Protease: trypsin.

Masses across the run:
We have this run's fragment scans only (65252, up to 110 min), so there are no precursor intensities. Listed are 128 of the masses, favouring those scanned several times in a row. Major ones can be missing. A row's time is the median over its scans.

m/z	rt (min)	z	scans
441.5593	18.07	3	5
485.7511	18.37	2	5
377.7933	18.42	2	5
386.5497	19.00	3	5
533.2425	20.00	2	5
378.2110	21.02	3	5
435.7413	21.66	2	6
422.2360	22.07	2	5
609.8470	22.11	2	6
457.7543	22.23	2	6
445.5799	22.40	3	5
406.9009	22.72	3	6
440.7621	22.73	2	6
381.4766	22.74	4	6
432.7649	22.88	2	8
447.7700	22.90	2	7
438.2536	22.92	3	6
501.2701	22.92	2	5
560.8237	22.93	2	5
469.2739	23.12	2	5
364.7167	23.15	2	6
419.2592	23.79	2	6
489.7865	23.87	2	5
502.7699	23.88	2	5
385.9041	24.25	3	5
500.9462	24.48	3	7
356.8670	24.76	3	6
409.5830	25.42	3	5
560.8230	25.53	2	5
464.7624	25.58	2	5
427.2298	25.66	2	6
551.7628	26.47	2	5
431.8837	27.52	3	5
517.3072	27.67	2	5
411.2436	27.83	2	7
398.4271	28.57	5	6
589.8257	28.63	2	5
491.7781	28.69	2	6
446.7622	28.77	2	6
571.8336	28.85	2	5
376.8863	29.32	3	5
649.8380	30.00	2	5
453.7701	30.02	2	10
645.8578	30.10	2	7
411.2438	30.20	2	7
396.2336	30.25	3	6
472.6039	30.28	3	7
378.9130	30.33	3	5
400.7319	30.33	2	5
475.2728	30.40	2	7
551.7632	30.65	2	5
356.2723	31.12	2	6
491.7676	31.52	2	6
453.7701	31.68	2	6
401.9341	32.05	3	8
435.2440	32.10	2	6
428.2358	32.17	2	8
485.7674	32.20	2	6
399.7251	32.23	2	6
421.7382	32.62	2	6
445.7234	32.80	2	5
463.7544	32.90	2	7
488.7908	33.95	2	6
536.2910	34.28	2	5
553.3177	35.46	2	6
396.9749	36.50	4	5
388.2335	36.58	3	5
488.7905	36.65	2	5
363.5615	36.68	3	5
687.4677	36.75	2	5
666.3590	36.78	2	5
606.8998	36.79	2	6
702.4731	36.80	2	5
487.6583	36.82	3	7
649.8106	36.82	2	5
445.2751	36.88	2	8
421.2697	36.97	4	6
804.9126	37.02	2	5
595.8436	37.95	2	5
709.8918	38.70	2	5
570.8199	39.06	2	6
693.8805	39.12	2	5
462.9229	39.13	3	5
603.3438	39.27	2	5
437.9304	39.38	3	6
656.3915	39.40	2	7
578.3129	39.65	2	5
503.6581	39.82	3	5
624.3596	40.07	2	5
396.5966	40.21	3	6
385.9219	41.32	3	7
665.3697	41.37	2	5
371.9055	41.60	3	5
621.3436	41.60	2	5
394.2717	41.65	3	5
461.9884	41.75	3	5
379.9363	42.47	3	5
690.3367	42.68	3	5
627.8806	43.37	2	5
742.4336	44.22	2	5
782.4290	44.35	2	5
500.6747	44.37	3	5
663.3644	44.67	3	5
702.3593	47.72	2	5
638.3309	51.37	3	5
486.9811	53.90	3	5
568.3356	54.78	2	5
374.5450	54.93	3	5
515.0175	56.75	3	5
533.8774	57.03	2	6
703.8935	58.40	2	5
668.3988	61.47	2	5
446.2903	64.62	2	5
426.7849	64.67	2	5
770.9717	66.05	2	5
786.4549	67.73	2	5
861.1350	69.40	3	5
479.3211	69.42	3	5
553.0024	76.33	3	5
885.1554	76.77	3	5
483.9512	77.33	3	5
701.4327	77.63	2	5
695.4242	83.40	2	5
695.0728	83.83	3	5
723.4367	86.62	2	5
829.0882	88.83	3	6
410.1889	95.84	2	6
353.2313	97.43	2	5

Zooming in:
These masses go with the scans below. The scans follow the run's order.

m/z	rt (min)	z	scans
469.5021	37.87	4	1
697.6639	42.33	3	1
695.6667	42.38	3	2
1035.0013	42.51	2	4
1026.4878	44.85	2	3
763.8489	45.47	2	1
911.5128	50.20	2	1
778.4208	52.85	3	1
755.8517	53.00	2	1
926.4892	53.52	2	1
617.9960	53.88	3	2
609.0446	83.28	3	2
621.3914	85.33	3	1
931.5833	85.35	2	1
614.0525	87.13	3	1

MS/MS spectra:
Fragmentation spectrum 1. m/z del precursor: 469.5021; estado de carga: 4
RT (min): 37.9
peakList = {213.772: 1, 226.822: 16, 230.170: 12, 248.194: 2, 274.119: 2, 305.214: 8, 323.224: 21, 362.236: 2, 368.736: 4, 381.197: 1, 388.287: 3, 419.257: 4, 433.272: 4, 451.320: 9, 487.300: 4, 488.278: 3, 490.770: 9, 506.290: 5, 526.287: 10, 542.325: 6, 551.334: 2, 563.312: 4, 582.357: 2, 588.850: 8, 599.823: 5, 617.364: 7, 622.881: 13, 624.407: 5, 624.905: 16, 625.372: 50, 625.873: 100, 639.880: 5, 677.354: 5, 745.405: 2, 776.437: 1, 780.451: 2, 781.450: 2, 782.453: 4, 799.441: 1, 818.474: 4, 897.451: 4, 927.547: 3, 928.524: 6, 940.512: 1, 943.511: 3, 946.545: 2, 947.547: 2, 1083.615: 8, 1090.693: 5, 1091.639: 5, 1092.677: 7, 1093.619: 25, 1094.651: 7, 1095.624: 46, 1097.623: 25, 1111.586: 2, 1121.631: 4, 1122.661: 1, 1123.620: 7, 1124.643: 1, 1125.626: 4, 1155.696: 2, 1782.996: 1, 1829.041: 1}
Suggested sequence: [+304.2071]-GGSGNFAEDREK[+304.2071] 0.90
Marked peaks: y1+ = 451.320; y3++ = 368.736; y5++ = 490.770; y6++ = 526.287; y7++ = 599.823; b1+ = 362.236; b2+ = 419.257; b3+ = 506.290; b4+ = 563.312; b5+ = 677.354; b3-H2O+ = 488.278; intact tag = 305.214

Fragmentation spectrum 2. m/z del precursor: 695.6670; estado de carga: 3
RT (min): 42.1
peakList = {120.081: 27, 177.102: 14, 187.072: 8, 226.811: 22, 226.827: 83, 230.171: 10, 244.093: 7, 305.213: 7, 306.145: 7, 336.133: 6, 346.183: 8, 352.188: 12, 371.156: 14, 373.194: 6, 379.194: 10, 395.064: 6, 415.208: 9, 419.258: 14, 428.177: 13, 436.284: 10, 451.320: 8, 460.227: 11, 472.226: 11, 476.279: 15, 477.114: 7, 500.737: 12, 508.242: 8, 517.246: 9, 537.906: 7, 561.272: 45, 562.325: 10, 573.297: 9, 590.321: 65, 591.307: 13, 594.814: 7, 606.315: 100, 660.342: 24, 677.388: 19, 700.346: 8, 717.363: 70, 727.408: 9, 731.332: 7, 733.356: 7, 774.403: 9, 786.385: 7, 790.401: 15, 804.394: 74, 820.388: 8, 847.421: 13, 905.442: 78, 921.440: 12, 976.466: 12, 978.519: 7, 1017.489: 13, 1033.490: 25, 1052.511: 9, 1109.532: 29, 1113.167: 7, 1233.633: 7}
Suggested sequence: [+304.2071]-NGNP[+15.9949]SGEGFTSGVTNNGR 0.75
Marked peaks: y3+ = 346.183; y4+ = 460.227; y5+ = 561.272; y6+ = 660.342; y7+ = 717.363; y8+ = 804.394; y9+ = 905.442; y10+ = 1052.511; y11+ = 1109.532; b1+ = 419.258; b2+ = 476.279; b3+ = 590.321; b5+ = 790.401; b6+ = 847.421; b7+ = 976.466; b8+ = 1033.490; y8-H2O+ = 786.385; b3-NH3+ = 573.297; a3+ = 562.325; internal GE = 187.072; internal GEG = 244.093; internal GFT = 306.145; Imm-F = 120.081; intact tag = 305.213

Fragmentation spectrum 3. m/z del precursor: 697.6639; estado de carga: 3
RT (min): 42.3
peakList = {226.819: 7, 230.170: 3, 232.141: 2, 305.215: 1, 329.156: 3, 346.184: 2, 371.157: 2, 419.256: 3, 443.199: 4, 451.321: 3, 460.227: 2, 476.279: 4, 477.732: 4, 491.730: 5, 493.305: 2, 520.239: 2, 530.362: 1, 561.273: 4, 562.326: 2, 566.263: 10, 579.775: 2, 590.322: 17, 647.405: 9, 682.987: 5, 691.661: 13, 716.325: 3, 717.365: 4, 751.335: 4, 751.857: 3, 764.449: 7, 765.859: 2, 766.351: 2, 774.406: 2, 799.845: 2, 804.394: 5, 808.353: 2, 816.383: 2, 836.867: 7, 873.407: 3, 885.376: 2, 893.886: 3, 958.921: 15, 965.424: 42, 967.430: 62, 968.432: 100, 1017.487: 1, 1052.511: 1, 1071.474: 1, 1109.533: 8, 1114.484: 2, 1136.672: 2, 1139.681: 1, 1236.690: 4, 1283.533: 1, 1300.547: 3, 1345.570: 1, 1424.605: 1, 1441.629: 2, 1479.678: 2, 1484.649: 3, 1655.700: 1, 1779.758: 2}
Suggested sequence: [+304.2071]-NGNPSGEGFTSGVTNNGR + a sodium ion in place of a proton (+21.982 Da) (site open) 0.90
Marked peaks: y2+ = 232.141; y3+ = 346.184; y4+ = 460.227; y5+ = 561.273; y7+ = 717.365; y8+ = 804.394; y10+ = 1052.511; y11+ = 1109.533; y15++ = 751.335; y16++ = 808.353; y17++ = 836.867; b1+ = 419.256; b2+ = 476.279; b3+ = 590.322; b5+ = 774.406; y3-NH3+ = 329.156; y4-NH3+ = 443.199; y13-NH3+ = 1300.547; y15-NH3+ = 1484.649; y16-NH3++ = 799.845; y17-NH3+ = 1655.700; b7-NH3+ = 965.424; a3+ = 562.326; precursor-H2O+++ = 691.661; intact tag = 305.215

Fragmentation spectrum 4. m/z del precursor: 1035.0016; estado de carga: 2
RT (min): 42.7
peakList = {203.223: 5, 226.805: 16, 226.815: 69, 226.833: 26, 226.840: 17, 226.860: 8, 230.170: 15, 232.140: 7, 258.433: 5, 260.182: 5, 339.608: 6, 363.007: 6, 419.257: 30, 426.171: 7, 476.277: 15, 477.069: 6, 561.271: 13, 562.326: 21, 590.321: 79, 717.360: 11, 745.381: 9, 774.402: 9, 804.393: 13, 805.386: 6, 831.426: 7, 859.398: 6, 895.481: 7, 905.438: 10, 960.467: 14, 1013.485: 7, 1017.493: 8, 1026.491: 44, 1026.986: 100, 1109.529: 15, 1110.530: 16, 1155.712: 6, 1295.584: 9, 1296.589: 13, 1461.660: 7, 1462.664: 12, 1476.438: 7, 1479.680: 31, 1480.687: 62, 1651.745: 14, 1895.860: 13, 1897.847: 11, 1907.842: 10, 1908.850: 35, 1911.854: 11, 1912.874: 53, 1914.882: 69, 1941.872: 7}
Against scan 3, the neutral mass is about 21.98 Da lighter. Recurring here: scan 3's b2+, b3+, b5+, y2+, y5+, y7+, y8+ and y11+.
Suggested sequence: [+304.2071]-NGNPSGEGFTSGVTNNGR 0.99
Marked peaks: y2+ = 232.140; y5+ = 561.271; y7+ = 717.360; y8+ = 804.393; y9+ = 905.438; y11+ = 1109.529; y13+ = 1295.584; y15+ = 1479.680; b1+ = 419.257; b2+ = 476.277; b3+ = 590.321; b5+ = 774.402; b6+ = 831.426; b7+ = 960.467; b8+ = 1017.493; y15-H2O+ = 1461.660; y15-NH3+ = 1462.664; a3+ = 562.326; precursor-NH3++ = 1026.491; precursor-NH3++ isotope = 1026.986; y11+ isotope = 1110.530; y13+ isotope = 1296.589

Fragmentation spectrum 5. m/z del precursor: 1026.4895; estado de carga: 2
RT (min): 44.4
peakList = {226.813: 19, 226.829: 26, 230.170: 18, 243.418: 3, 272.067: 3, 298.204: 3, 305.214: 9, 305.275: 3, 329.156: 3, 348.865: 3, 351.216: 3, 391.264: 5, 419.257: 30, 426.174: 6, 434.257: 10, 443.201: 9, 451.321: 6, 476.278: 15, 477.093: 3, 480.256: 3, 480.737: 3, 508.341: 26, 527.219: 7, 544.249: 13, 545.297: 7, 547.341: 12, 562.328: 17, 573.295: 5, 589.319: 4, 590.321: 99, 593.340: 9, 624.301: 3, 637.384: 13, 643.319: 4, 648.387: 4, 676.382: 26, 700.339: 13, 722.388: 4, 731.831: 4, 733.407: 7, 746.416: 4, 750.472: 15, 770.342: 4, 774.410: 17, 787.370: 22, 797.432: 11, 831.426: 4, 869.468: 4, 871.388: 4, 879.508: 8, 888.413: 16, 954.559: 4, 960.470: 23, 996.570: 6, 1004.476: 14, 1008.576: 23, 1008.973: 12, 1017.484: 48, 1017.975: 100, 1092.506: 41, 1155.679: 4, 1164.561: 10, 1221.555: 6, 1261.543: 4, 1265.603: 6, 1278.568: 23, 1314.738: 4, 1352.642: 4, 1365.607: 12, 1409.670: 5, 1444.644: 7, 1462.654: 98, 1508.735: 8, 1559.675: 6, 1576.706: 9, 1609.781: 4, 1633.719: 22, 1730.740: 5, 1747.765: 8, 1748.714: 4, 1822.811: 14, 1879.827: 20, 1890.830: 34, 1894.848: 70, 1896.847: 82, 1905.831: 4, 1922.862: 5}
Suggested sequence: [+304.2071]-NGNPSGEGFTSGVTNN[-17.0265]GR 0.40; [+304.2071]-NGNPSGEGFTSGVTN[-17.0265]NGR 0.35
Marked peaks, assuming the first: y3+ = 329.156; y4+ = 443.201; y5+ = 544.249; y6+ = 643.319; y7+ = 700.339; y8+ = 787.370; y9+ = 888.413; y11+ = 1092.506; y12+ = 1221.555; y13+ = 1278.568; y14+ = 1365.607; y15+ = 1462.654; y15++ = 731.831; y16+ = 1576.706; y17+ = 1633.719; b1+ = 419.257; b2+ = 476.278; b3+ = 590.321; b5+ = 774.410; b6+ = 831.426; b7+ = 960.470; b8+ = 1017.484; b9+ = 1164.561; b10+ = 1265.603; b11+ = 1352.642; b12+ = 1409.670; b13+ = 1508.735; b14+ = 1609.781; y4-NH3+ = 426.174; y5-NH3+ = 527.219; y8-NH3+ = 770.342; y9-NH3+ = 871.388; y13-NH3+ = 1261.543; y15-H2O+ = 1444.644; y16-NH3+ = 1559.675; b3-NH3+ = 573.295; a1+ = 391.264; a3+ = 562.328; a5+ = 746.416; precursor-NH3++ = 1017.975; intact tag = 305.214

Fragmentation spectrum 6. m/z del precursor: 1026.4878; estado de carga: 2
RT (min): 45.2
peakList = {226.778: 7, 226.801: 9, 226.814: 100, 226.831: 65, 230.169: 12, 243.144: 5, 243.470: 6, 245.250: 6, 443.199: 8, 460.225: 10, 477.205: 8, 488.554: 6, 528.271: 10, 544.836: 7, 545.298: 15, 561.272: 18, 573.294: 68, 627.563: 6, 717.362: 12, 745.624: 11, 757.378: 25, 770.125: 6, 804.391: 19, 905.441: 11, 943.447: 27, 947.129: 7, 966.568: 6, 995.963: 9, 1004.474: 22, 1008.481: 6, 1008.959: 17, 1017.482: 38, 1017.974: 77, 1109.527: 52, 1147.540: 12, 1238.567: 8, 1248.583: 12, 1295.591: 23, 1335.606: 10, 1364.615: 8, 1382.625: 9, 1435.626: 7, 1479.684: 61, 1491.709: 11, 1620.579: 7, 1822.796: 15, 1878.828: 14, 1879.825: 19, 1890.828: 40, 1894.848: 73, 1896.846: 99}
Suggested sequence: [+304.2071]-N[-17.0265]GNPSGEGFTSGVTNNGR 0.35; [+304.2071]-NGN[-17.0265]PSGEGFTSGVTNNGR 0.35
Marked peaks, assuming the first: y4+ = 460.225; y5+ = 561.272; y7+ = 717.362; y8+ = 804.391; y9+ = 905.441; y11+ = 1109.527; y12+ = 1238.567; y13+ = 1295.591; y14+ = 1382.625; y15+ = 1479.684; b3+ = 573.294; b5+ = 757.378; b7+ = 943.447; b9+ = 1147.540; b10+ = 1248.583; b11+ = 1335.606; b13+ = 1491.709; y4-NH3+ = 443.199; y14-H2O+ = 1364.615; a3+ = 545.298; precursor-H2O++ = 1017.482; precursor-NH3++ = 1017.974

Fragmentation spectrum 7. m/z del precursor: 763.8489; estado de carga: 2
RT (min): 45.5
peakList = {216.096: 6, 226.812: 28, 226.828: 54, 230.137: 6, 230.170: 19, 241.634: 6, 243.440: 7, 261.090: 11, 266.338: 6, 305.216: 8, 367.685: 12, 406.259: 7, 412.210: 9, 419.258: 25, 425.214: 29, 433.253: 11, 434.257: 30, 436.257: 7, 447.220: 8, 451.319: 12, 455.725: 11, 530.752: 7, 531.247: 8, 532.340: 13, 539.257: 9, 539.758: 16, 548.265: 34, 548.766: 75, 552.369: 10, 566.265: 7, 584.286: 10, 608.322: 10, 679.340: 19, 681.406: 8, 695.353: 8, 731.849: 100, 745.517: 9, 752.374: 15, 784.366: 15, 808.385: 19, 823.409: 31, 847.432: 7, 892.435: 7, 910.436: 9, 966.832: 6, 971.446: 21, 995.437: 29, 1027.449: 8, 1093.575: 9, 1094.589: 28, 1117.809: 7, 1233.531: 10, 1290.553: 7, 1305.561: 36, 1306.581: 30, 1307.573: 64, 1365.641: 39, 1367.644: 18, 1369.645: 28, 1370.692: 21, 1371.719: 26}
Suggested sequence: [+304.2071]-MQDEYYM[+15.9949]AR 0.90
Marked peaks: b1+ = 436.257; b3+ = 679.340; b4+ = 808.385; b5+ = 971.446; y6-CH4SO+ = 784.366; y8-CH4SO+ = 1027.449; precursor-CH4SO++ = 731.849; intact tag = 305.216

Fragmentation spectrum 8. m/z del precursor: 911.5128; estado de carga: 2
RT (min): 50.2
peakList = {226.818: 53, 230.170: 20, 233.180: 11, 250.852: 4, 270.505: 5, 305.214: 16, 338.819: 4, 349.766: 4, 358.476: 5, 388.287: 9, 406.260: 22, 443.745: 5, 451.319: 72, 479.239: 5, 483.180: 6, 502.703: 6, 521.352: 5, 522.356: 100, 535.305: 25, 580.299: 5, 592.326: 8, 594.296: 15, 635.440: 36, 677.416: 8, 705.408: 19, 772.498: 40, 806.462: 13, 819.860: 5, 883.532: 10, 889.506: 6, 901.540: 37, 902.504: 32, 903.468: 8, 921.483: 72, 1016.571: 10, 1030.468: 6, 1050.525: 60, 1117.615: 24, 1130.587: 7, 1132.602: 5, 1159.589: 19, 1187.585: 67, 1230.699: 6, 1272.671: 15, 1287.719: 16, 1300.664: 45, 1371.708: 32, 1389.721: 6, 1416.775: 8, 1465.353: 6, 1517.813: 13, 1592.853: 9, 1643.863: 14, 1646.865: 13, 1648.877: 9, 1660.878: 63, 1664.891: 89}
Suggested sequence: [+304.2071]-TEGLTDEHIAK[+304.2071] 0.99
Marked peaks: y1+ = 451.319; y2+ = 522.356; y3+ = 635.440; y4+ = 772.498; y5+ = 901.540; y6+ = 1016.571; y7+ = 1117.615; y8+ = 1230.699; y9+ = 1287.719; b1+ = 406.260; b2+ = 535.305; b3+ = 592.326; b4+ = 705.408; b5+ = 806.462; b6+ = 921.483; b7+ = 1050.525; b8+ = 1187.585; b8++ = 594.296; b9+ = 1300.664; b10+ = 1371.708; y5-H2O+ = 883.532; b6-H2O+ = 903.468; a4+ = 677.416; a8+ = 1159.589; a9+ = 1272.671; precursor-H2O++ = 902.504; internal TDEH = 483.180; intact tag = 305.214

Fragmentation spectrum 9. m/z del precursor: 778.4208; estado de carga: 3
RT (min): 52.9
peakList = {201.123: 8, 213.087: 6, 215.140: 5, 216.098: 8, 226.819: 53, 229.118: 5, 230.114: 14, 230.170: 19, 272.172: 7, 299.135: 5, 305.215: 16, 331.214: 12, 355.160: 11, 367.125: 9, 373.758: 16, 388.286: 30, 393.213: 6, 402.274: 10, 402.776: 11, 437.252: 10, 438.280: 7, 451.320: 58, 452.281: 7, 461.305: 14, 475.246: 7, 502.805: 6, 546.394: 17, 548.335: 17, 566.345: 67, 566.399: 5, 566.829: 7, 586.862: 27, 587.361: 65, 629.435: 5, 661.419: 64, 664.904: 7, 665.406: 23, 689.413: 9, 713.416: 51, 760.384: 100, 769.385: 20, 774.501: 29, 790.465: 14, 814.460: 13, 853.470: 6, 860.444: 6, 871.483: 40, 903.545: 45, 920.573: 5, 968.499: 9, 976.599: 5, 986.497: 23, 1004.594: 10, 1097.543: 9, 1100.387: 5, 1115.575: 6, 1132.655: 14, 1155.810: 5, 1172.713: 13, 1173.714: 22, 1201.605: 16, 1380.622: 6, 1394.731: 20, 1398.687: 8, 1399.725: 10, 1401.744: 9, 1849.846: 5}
Suggested sequence: LK[+304.2071]DLETQSQDGTFDK[+304.2071] 0.99
Marked peaks: y1+ = 451.320; y2+ = 566.345; y3+ = 713.416; y4+ = 814.460; y5+ = 871.483; y8+ = 1201.605; b2+ = 546.394; b3+ = 661.419; b3++ = 331.214; b4+ = 774.501; b5+ = 903.545; b5++ = 452.281; b6+ = 1004.594; b6++ = 502.805; b7+ = 1132.655; b7++ = 566.829; y2-H2O+ = 548.335; y5-H2O+ = 853.470; y6-H2O+ = 968.499; y7-NH3+ = 1097.543; a6+ = 976.599; internal DL-CO = 201.123; internal QS = 216.098; internal DL = 229.118; internal TQ = 230.114; internal K[+304.2071]DLE = 790.465; intact tag = 305.215

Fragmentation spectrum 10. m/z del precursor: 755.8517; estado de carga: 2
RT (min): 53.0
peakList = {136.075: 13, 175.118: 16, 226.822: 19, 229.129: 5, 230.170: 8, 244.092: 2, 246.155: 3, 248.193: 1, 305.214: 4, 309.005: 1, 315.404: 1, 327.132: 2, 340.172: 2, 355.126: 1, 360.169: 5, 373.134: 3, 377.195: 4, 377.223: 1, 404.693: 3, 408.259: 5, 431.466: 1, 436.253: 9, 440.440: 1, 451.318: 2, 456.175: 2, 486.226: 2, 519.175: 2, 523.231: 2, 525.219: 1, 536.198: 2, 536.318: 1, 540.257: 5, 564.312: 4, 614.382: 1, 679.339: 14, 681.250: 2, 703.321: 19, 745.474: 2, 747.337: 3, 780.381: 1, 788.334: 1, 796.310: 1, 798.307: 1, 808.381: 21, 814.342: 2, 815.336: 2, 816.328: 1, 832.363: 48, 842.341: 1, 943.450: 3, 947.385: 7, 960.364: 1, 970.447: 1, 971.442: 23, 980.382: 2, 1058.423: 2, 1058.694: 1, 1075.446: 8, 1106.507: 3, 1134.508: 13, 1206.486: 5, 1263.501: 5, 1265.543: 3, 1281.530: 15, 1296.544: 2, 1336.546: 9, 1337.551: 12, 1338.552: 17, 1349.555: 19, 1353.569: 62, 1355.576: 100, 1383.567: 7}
Against scan 7, the neutral mass is about 15.99 Da lighter. Shared peaks include scan 7's b1+, b3+, b4+ and b5+.
Suggested sequence: [+304.2071]-MQDEYYMAR 0.99
Marked peaks: y1+ = 175.118; y2+ = 246.155; y3+ = 377.195; y4+ = 540.257; y5+ = 703.321; y6+ = 832.363; y7+ = 947.385; y8+ = 1075.446; b1+ = 436.253; b2+ = 564.312; b3+ = 679.339; b4+ = 808.381; b5+ = 971.442; b6+ = 1134.508; b7+ = 1265.543; y2-NH3+ = 229.129; y3-NH3+ = 360.169; y4-NH3+ = 523.231; y6-NH3+ = 815.336; y8-NH3+ = 1058.423; a1+ = 408.259; a2+ = 536.318; a4+ = 780.381; a5+ = 943.450; a6+ = 1106.507; precursor-NH3++ = 747.337; internal QD = 244.092; internal YY = 327.132; internal QDE-H2O = 355.126; internal QDE = 373.134; internal EYY = 456.175; internal QDEY = 536.198; Imm-Y = 136.075; intact tag = 305.214

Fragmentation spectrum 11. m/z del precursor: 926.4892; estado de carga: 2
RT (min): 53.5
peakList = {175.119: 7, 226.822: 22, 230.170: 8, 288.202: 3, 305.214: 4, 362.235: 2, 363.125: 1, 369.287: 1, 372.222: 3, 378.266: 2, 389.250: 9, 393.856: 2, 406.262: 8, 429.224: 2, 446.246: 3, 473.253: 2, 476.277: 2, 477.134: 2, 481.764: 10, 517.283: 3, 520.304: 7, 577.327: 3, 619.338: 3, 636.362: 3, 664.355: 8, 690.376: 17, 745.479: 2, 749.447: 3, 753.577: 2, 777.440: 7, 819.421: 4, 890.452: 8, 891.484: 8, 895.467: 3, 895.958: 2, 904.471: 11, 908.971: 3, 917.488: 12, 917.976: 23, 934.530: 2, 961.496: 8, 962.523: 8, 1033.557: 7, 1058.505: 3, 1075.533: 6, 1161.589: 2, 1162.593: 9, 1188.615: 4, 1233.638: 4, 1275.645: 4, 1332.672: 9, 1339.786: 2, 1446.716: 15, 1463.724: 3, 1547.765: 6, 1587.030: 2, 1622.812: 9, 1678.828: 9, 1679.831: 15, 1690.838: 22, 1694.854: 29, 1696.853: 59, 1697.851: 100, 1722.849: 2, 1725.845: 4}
Suggested sequence: [+304.2071]-TNGSLNAAEATETLR 0.99
Marked peaks: y1+ = 175.119; y2+ = 288.202; y3+ = 389.250; y5+ = 619.338; y6+ = 690.376; y7+ = 819.421; y8+ = 890.452; y9+ = 961.496; y10+ = 1075.533; y11+ = 1188.615; y12+ = 1275.645; y13+ = 1332.672; y14+ = 1446.716; b1+ = 406.262; b2+ = 520.304; b3+ = 577.327; b4+ = 664.355; b5+ = 777.440; b6+ = 891.484; b7+ = 962.523; b8+ = 1033.557; b9+ = 1162.593; b10+ = 1233.638; b12+ = 1463.724; y3-NH3+ = 372.222; y10-NH3+ = 1058.505; a1+ = 378.266; a4+ = 636.362; a5+ = 749.447; a7+ = 934.530; precursor-H2O++ = 917.488; precursor-NH3++ = 917.976; intact tag = 305.214

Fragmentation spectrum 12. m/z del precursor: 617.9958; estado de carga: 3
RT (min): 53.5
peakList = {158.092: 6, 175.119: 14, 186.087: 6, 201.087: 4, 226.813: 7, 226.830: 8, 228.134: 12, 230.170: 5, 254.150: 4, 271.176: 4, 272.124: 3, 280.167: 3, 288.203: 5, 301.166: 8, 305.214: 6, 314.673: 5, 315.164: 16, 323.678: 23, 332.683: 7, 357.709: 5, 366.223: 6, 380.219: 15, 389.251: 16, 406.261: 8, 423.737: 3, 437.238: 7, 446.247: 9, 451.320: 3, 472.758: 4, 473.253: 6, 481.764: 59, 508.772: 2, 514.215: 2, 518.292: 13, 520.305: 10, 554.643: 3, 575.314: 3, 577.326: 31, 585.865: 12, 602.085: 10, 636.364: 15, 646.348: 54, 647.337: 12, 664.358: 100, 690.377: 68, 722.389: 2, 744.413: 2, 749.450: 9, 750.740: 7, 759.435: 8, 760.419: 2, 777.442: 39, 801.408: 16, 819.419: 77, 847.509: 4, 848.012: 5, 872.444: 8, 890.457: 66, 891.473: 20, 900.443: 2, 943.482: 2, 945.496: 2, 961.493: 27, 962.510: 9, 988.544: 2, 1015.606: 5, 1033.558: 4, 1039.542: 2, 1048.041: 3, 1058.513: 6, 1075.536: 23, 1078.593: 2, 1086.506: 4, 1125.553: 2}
The same neutral mass as scan 11, in a different charge state and at about the same time. The peaks in common include that scan's y1+, y2+, y3+, y6+, y7+, y8+, y9+ and y10+.
Suggested sequence: [+304.2071]-TNGSLNAAEATETLR 0.99
Marked peaks: y1+ = 175.119; y2+ = 288.203; y3+ = 389.251; y4+ = 518.292; y6+ = 690.377; y7+ = 819.419; y8+ = 890.457; y9+ = 961.493; y10+ = 1075.536; b1+ = 406.261; b2+ = 520.305; b3+ = 577.326; b4+ = 664.358; b5+ = 777.442; b8+ = 1033.558; y1-NH3+ = 158.092; y2-NH3+ = 271.176; y5-H2O++ = 301.166; y7-H2O+ = 801.408; y8-H2O+ = 872.444; y9-H2O+ = 943.482; y10-NH3+ = 1058.513; b4-H2O+ = 646.348; b4-NH3+ = 647.337; b5-H2O+ = 759.435; b5-NH3+ = 760.419; b7-NH3+ = 945.496; a4+ = 636.364; a5+ = 749.450; internal NA = 186.087; internal AE = 201.087; internal LN = 228.134; internal AAE = 272.124; internal SLN = 315.164; intact tag = 305.214

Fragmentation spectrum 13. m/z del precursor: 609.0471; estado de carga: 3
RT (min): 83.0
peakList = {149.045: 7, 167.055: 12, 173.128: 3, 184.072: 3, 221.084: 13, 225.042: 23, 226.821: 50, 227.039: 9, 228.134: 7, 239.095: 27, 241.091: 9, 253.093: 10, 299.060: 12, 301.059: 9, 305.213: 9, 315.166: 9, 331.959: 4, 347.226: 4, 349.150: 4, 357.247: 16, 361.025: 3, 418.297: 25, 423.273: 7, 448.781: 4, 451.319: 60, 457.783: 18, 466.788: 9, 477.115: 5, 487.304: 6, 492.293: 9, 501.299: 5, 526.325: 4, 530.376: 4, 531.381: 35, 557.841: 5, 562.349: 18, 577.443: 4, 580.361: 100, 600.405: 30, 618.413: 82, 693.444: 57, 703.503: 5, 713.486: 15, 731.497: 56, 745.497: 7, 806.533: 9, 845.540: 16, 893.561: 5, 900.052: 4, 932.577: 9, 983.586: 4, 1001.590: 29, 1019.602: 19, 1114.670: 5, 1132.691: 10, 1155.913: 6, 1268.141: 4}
Suggested sequence: [+304.2071]-LISINSSLIEK[+304.2071] 0.99
Marked peaks: y1+ = 451.319; y2+ = 580.361; y3+ = 693.444; y3++ = 347.226; y4+ = 806.533; y5+ = 893.561; b1+ = 418.297; b2+ = 531.381; b3+ = 618.413; b4+ = 731.497; b5+ = 845.540; b6+ = 932.577; b7+ = 1019.602; b8+ = 1132.691; y2-H2O+ = 562.349; b3-H2O+ = 600.405; b4-H2O+ = 713.486; b7-H2O+ = 1001.590; b8-H2O+ = 1114.670; a4+ = 703.503; internal IN = 228.134; internal SIN = 315.166; intact tag = 305.213

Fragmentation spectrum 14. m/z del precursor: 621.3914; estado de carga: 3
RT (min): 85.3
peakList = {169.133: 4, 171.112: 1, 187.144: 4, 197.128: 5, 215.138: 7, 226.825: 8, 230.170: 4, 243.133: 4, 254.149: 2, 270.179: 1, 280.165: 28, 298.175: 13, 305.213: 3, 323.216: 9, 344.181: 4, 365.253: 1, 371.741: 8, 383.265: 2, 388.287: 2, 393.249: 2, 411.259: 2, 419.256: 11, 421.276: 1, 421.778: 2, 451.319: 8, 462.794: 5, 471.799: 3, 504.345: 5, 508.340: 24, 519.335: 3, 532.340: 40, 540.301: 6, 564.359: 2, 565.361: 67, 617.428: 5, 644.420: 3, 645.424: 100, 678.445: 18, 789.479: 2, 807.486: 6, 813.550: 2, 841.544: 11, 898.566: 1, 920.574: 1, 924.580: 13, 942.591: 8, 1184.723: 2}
Suggested sequence: [+304.2071]-NIIPVTLELGGK[+304.2071] 0.99
Marked peaks: y1+ = 451.319; y2+ = 508.340; y3+ = 565.361; y4+ = 678.445; y5+ = 807.486; y6+ = 920.574; b1+ = 419.256; b2+ = 532.340; b3+ = 645.424; b5+ = 841.544; b6+ = 942.591; b8+ = 1184.723; y5-H2O+ = 789.479; b6-H2O+ = 924.580; a2+ = 504.345; a3+ = 617.428; a5+ = 813.550; internal PV-CO = 169.133; internal LG = 171.112; internal TL-CO = 187.144; internal PV = 197.128; internal TL = 215.138; internal LE = 243.133; internal PVT-H2O = 280.165; internal PVT = 298.175; internal TLE = 344.181; internal IPVT = 411.259; internal PVTLE = 540.301; intact tag = 305.213

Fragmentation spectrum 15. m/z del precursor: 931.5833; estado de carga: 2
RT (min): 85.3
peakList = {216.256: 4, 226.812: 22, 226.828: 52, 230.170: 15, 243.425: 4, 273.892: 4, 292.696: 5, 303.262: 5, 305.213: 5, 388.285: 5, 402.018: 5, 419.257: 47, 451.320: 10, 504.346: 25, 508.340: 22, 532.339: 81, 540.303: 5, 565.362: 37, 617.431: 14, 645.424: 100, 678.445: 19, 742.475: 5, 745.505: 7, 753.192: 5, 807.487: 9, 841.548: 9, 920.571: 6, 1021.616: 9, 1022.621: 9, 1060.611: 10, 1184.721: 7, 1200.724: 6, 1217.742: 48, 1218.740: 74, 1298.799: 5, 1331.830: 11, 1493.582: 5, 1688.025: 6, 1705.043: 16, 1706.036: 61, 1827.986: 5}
The same neutral mass as scan 14, in a different charge state and at about the same time. The peaks in common include that scan's b5+, b8+, y1+, y2+, y3+, y4+, y5+ and y6+.
Suggested sequence: [+304.2071]-NIIPVTLELGGK[+304.2071] 0.99
Marked peaks: y1+ = 451.320; y2+ = 508.340; y3+ = 565.362; y4+ = 678.445; y5+ = 807.487; y6+ = 920.571; y7+ = 1021.616; y9+ = 1217.742; b1+ = 419.257; b2+ = 532.339; b3+ = 645.424; b4+ = 742.475; b5+ = 841.548; b8+ = 1184.721; y9-NH3+ = 1200.724; a2+ = 504.346; a3+ = 617.431; internal PVTLE = 540.303; intact tag = 305.213; y7+ isotope = 1022.621

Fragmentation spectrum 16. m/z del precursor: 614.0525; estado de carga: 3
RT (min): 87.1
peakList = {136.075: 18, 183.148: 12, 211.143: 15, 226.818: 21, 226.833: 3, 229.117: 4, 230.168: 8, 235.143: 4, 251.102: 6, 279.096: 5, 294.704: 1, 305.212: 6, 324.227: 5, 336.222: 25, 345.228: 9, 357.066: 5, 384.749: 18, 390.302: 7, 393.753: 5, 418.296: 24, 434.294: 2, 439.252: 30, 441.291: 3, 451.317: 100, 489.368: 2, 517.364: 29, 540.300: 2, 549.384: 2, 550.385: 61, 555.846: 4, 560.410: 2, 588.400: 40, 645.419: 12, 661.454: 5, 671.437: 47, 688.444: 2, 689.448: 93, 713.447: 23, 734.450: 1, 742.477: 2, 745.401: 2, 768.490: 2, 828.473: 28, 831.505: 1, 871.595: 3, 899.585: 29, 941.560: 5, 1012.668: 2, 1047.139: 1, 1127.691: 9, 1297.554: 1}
Suggested sequence: [+304.2071]-LVATPLIDYVK[+304.2071] 0.99
Marked peaks: y1+ = 451.317; y2+ = 550.385; y3+ = 713.447; y4+ = 828.473; y5+ = 941.560; b1+ = 418.296; b2+ = 517.364; b3+ = 588.400; b4+ = 689.448; b6+ = 899.585; b7+ = 1012.668; b8+ = 1127.691; y1-NH3+ = 434.294; b4-H2O+ = 671.437; b5-H2O+ = 768.490; a1+ = 390.302; a2+ = 489.368; a3+ = 560.410; a4+ = 661.454; a6+ = 871.595; internal PL-CO = 183.148; internal PL = 211.143; internal ID = 229.117; internal DY-CO = 251.102; internal DY = 279.096; internal PLI = 324.227; internal PLID = 439.252; Imm-Y = 136.075; intact tag = 305.212

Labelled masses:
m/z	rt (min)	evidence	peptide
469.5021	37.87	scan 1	[+304.2071]-GGSGNFAEDREK[+304.2071]
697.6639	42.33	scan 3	[+304.2071]-NGNPSGEGFTSGVTNNGR and a sodium ion in place of a proton (+21.982 Da), position not fixed by the fragments
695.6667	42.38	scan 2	[+304.2071]-NGNP[+15.9949]SGEGFTSGVTNNGR (uncertain)
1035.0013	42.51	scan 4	[+304.2071]-NGNPSGEGFTSGVTNNGR
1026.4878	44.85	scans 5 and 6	[+304.2071]-NGNPSGEGFTSGVTNN[-17.0265]GR (only a guess)
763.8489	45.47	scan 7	[+304.2071]-MQDEYYM[+15.9949]AR
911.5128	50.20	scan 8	[+304.2071]-TEGLTDEHIAK[+304.2071]
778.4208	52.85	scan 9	LK[+304.2071]DLETQSQDGTFDK[+304.2071]
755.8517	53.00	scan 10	[+304.2071]-MQDEYYMAR
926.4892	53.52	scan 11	[+304.2071]-TNGSLNAAEATETLR
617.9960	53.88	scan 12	[+304.2071]-TNGSLNAAEATETLR
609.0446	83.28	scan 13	[+304.2071]-LISINSSLIEK[+304.2071]
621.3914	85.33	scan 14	[+304.2071]-NIIPVTLELGGK[+304.2071]
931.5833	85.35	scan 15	[+304.2071]-NIIPVTLELGGK[+304.2071]
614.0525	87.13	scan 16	[+304.2071]-LVATPLIDYVK[+304.2071]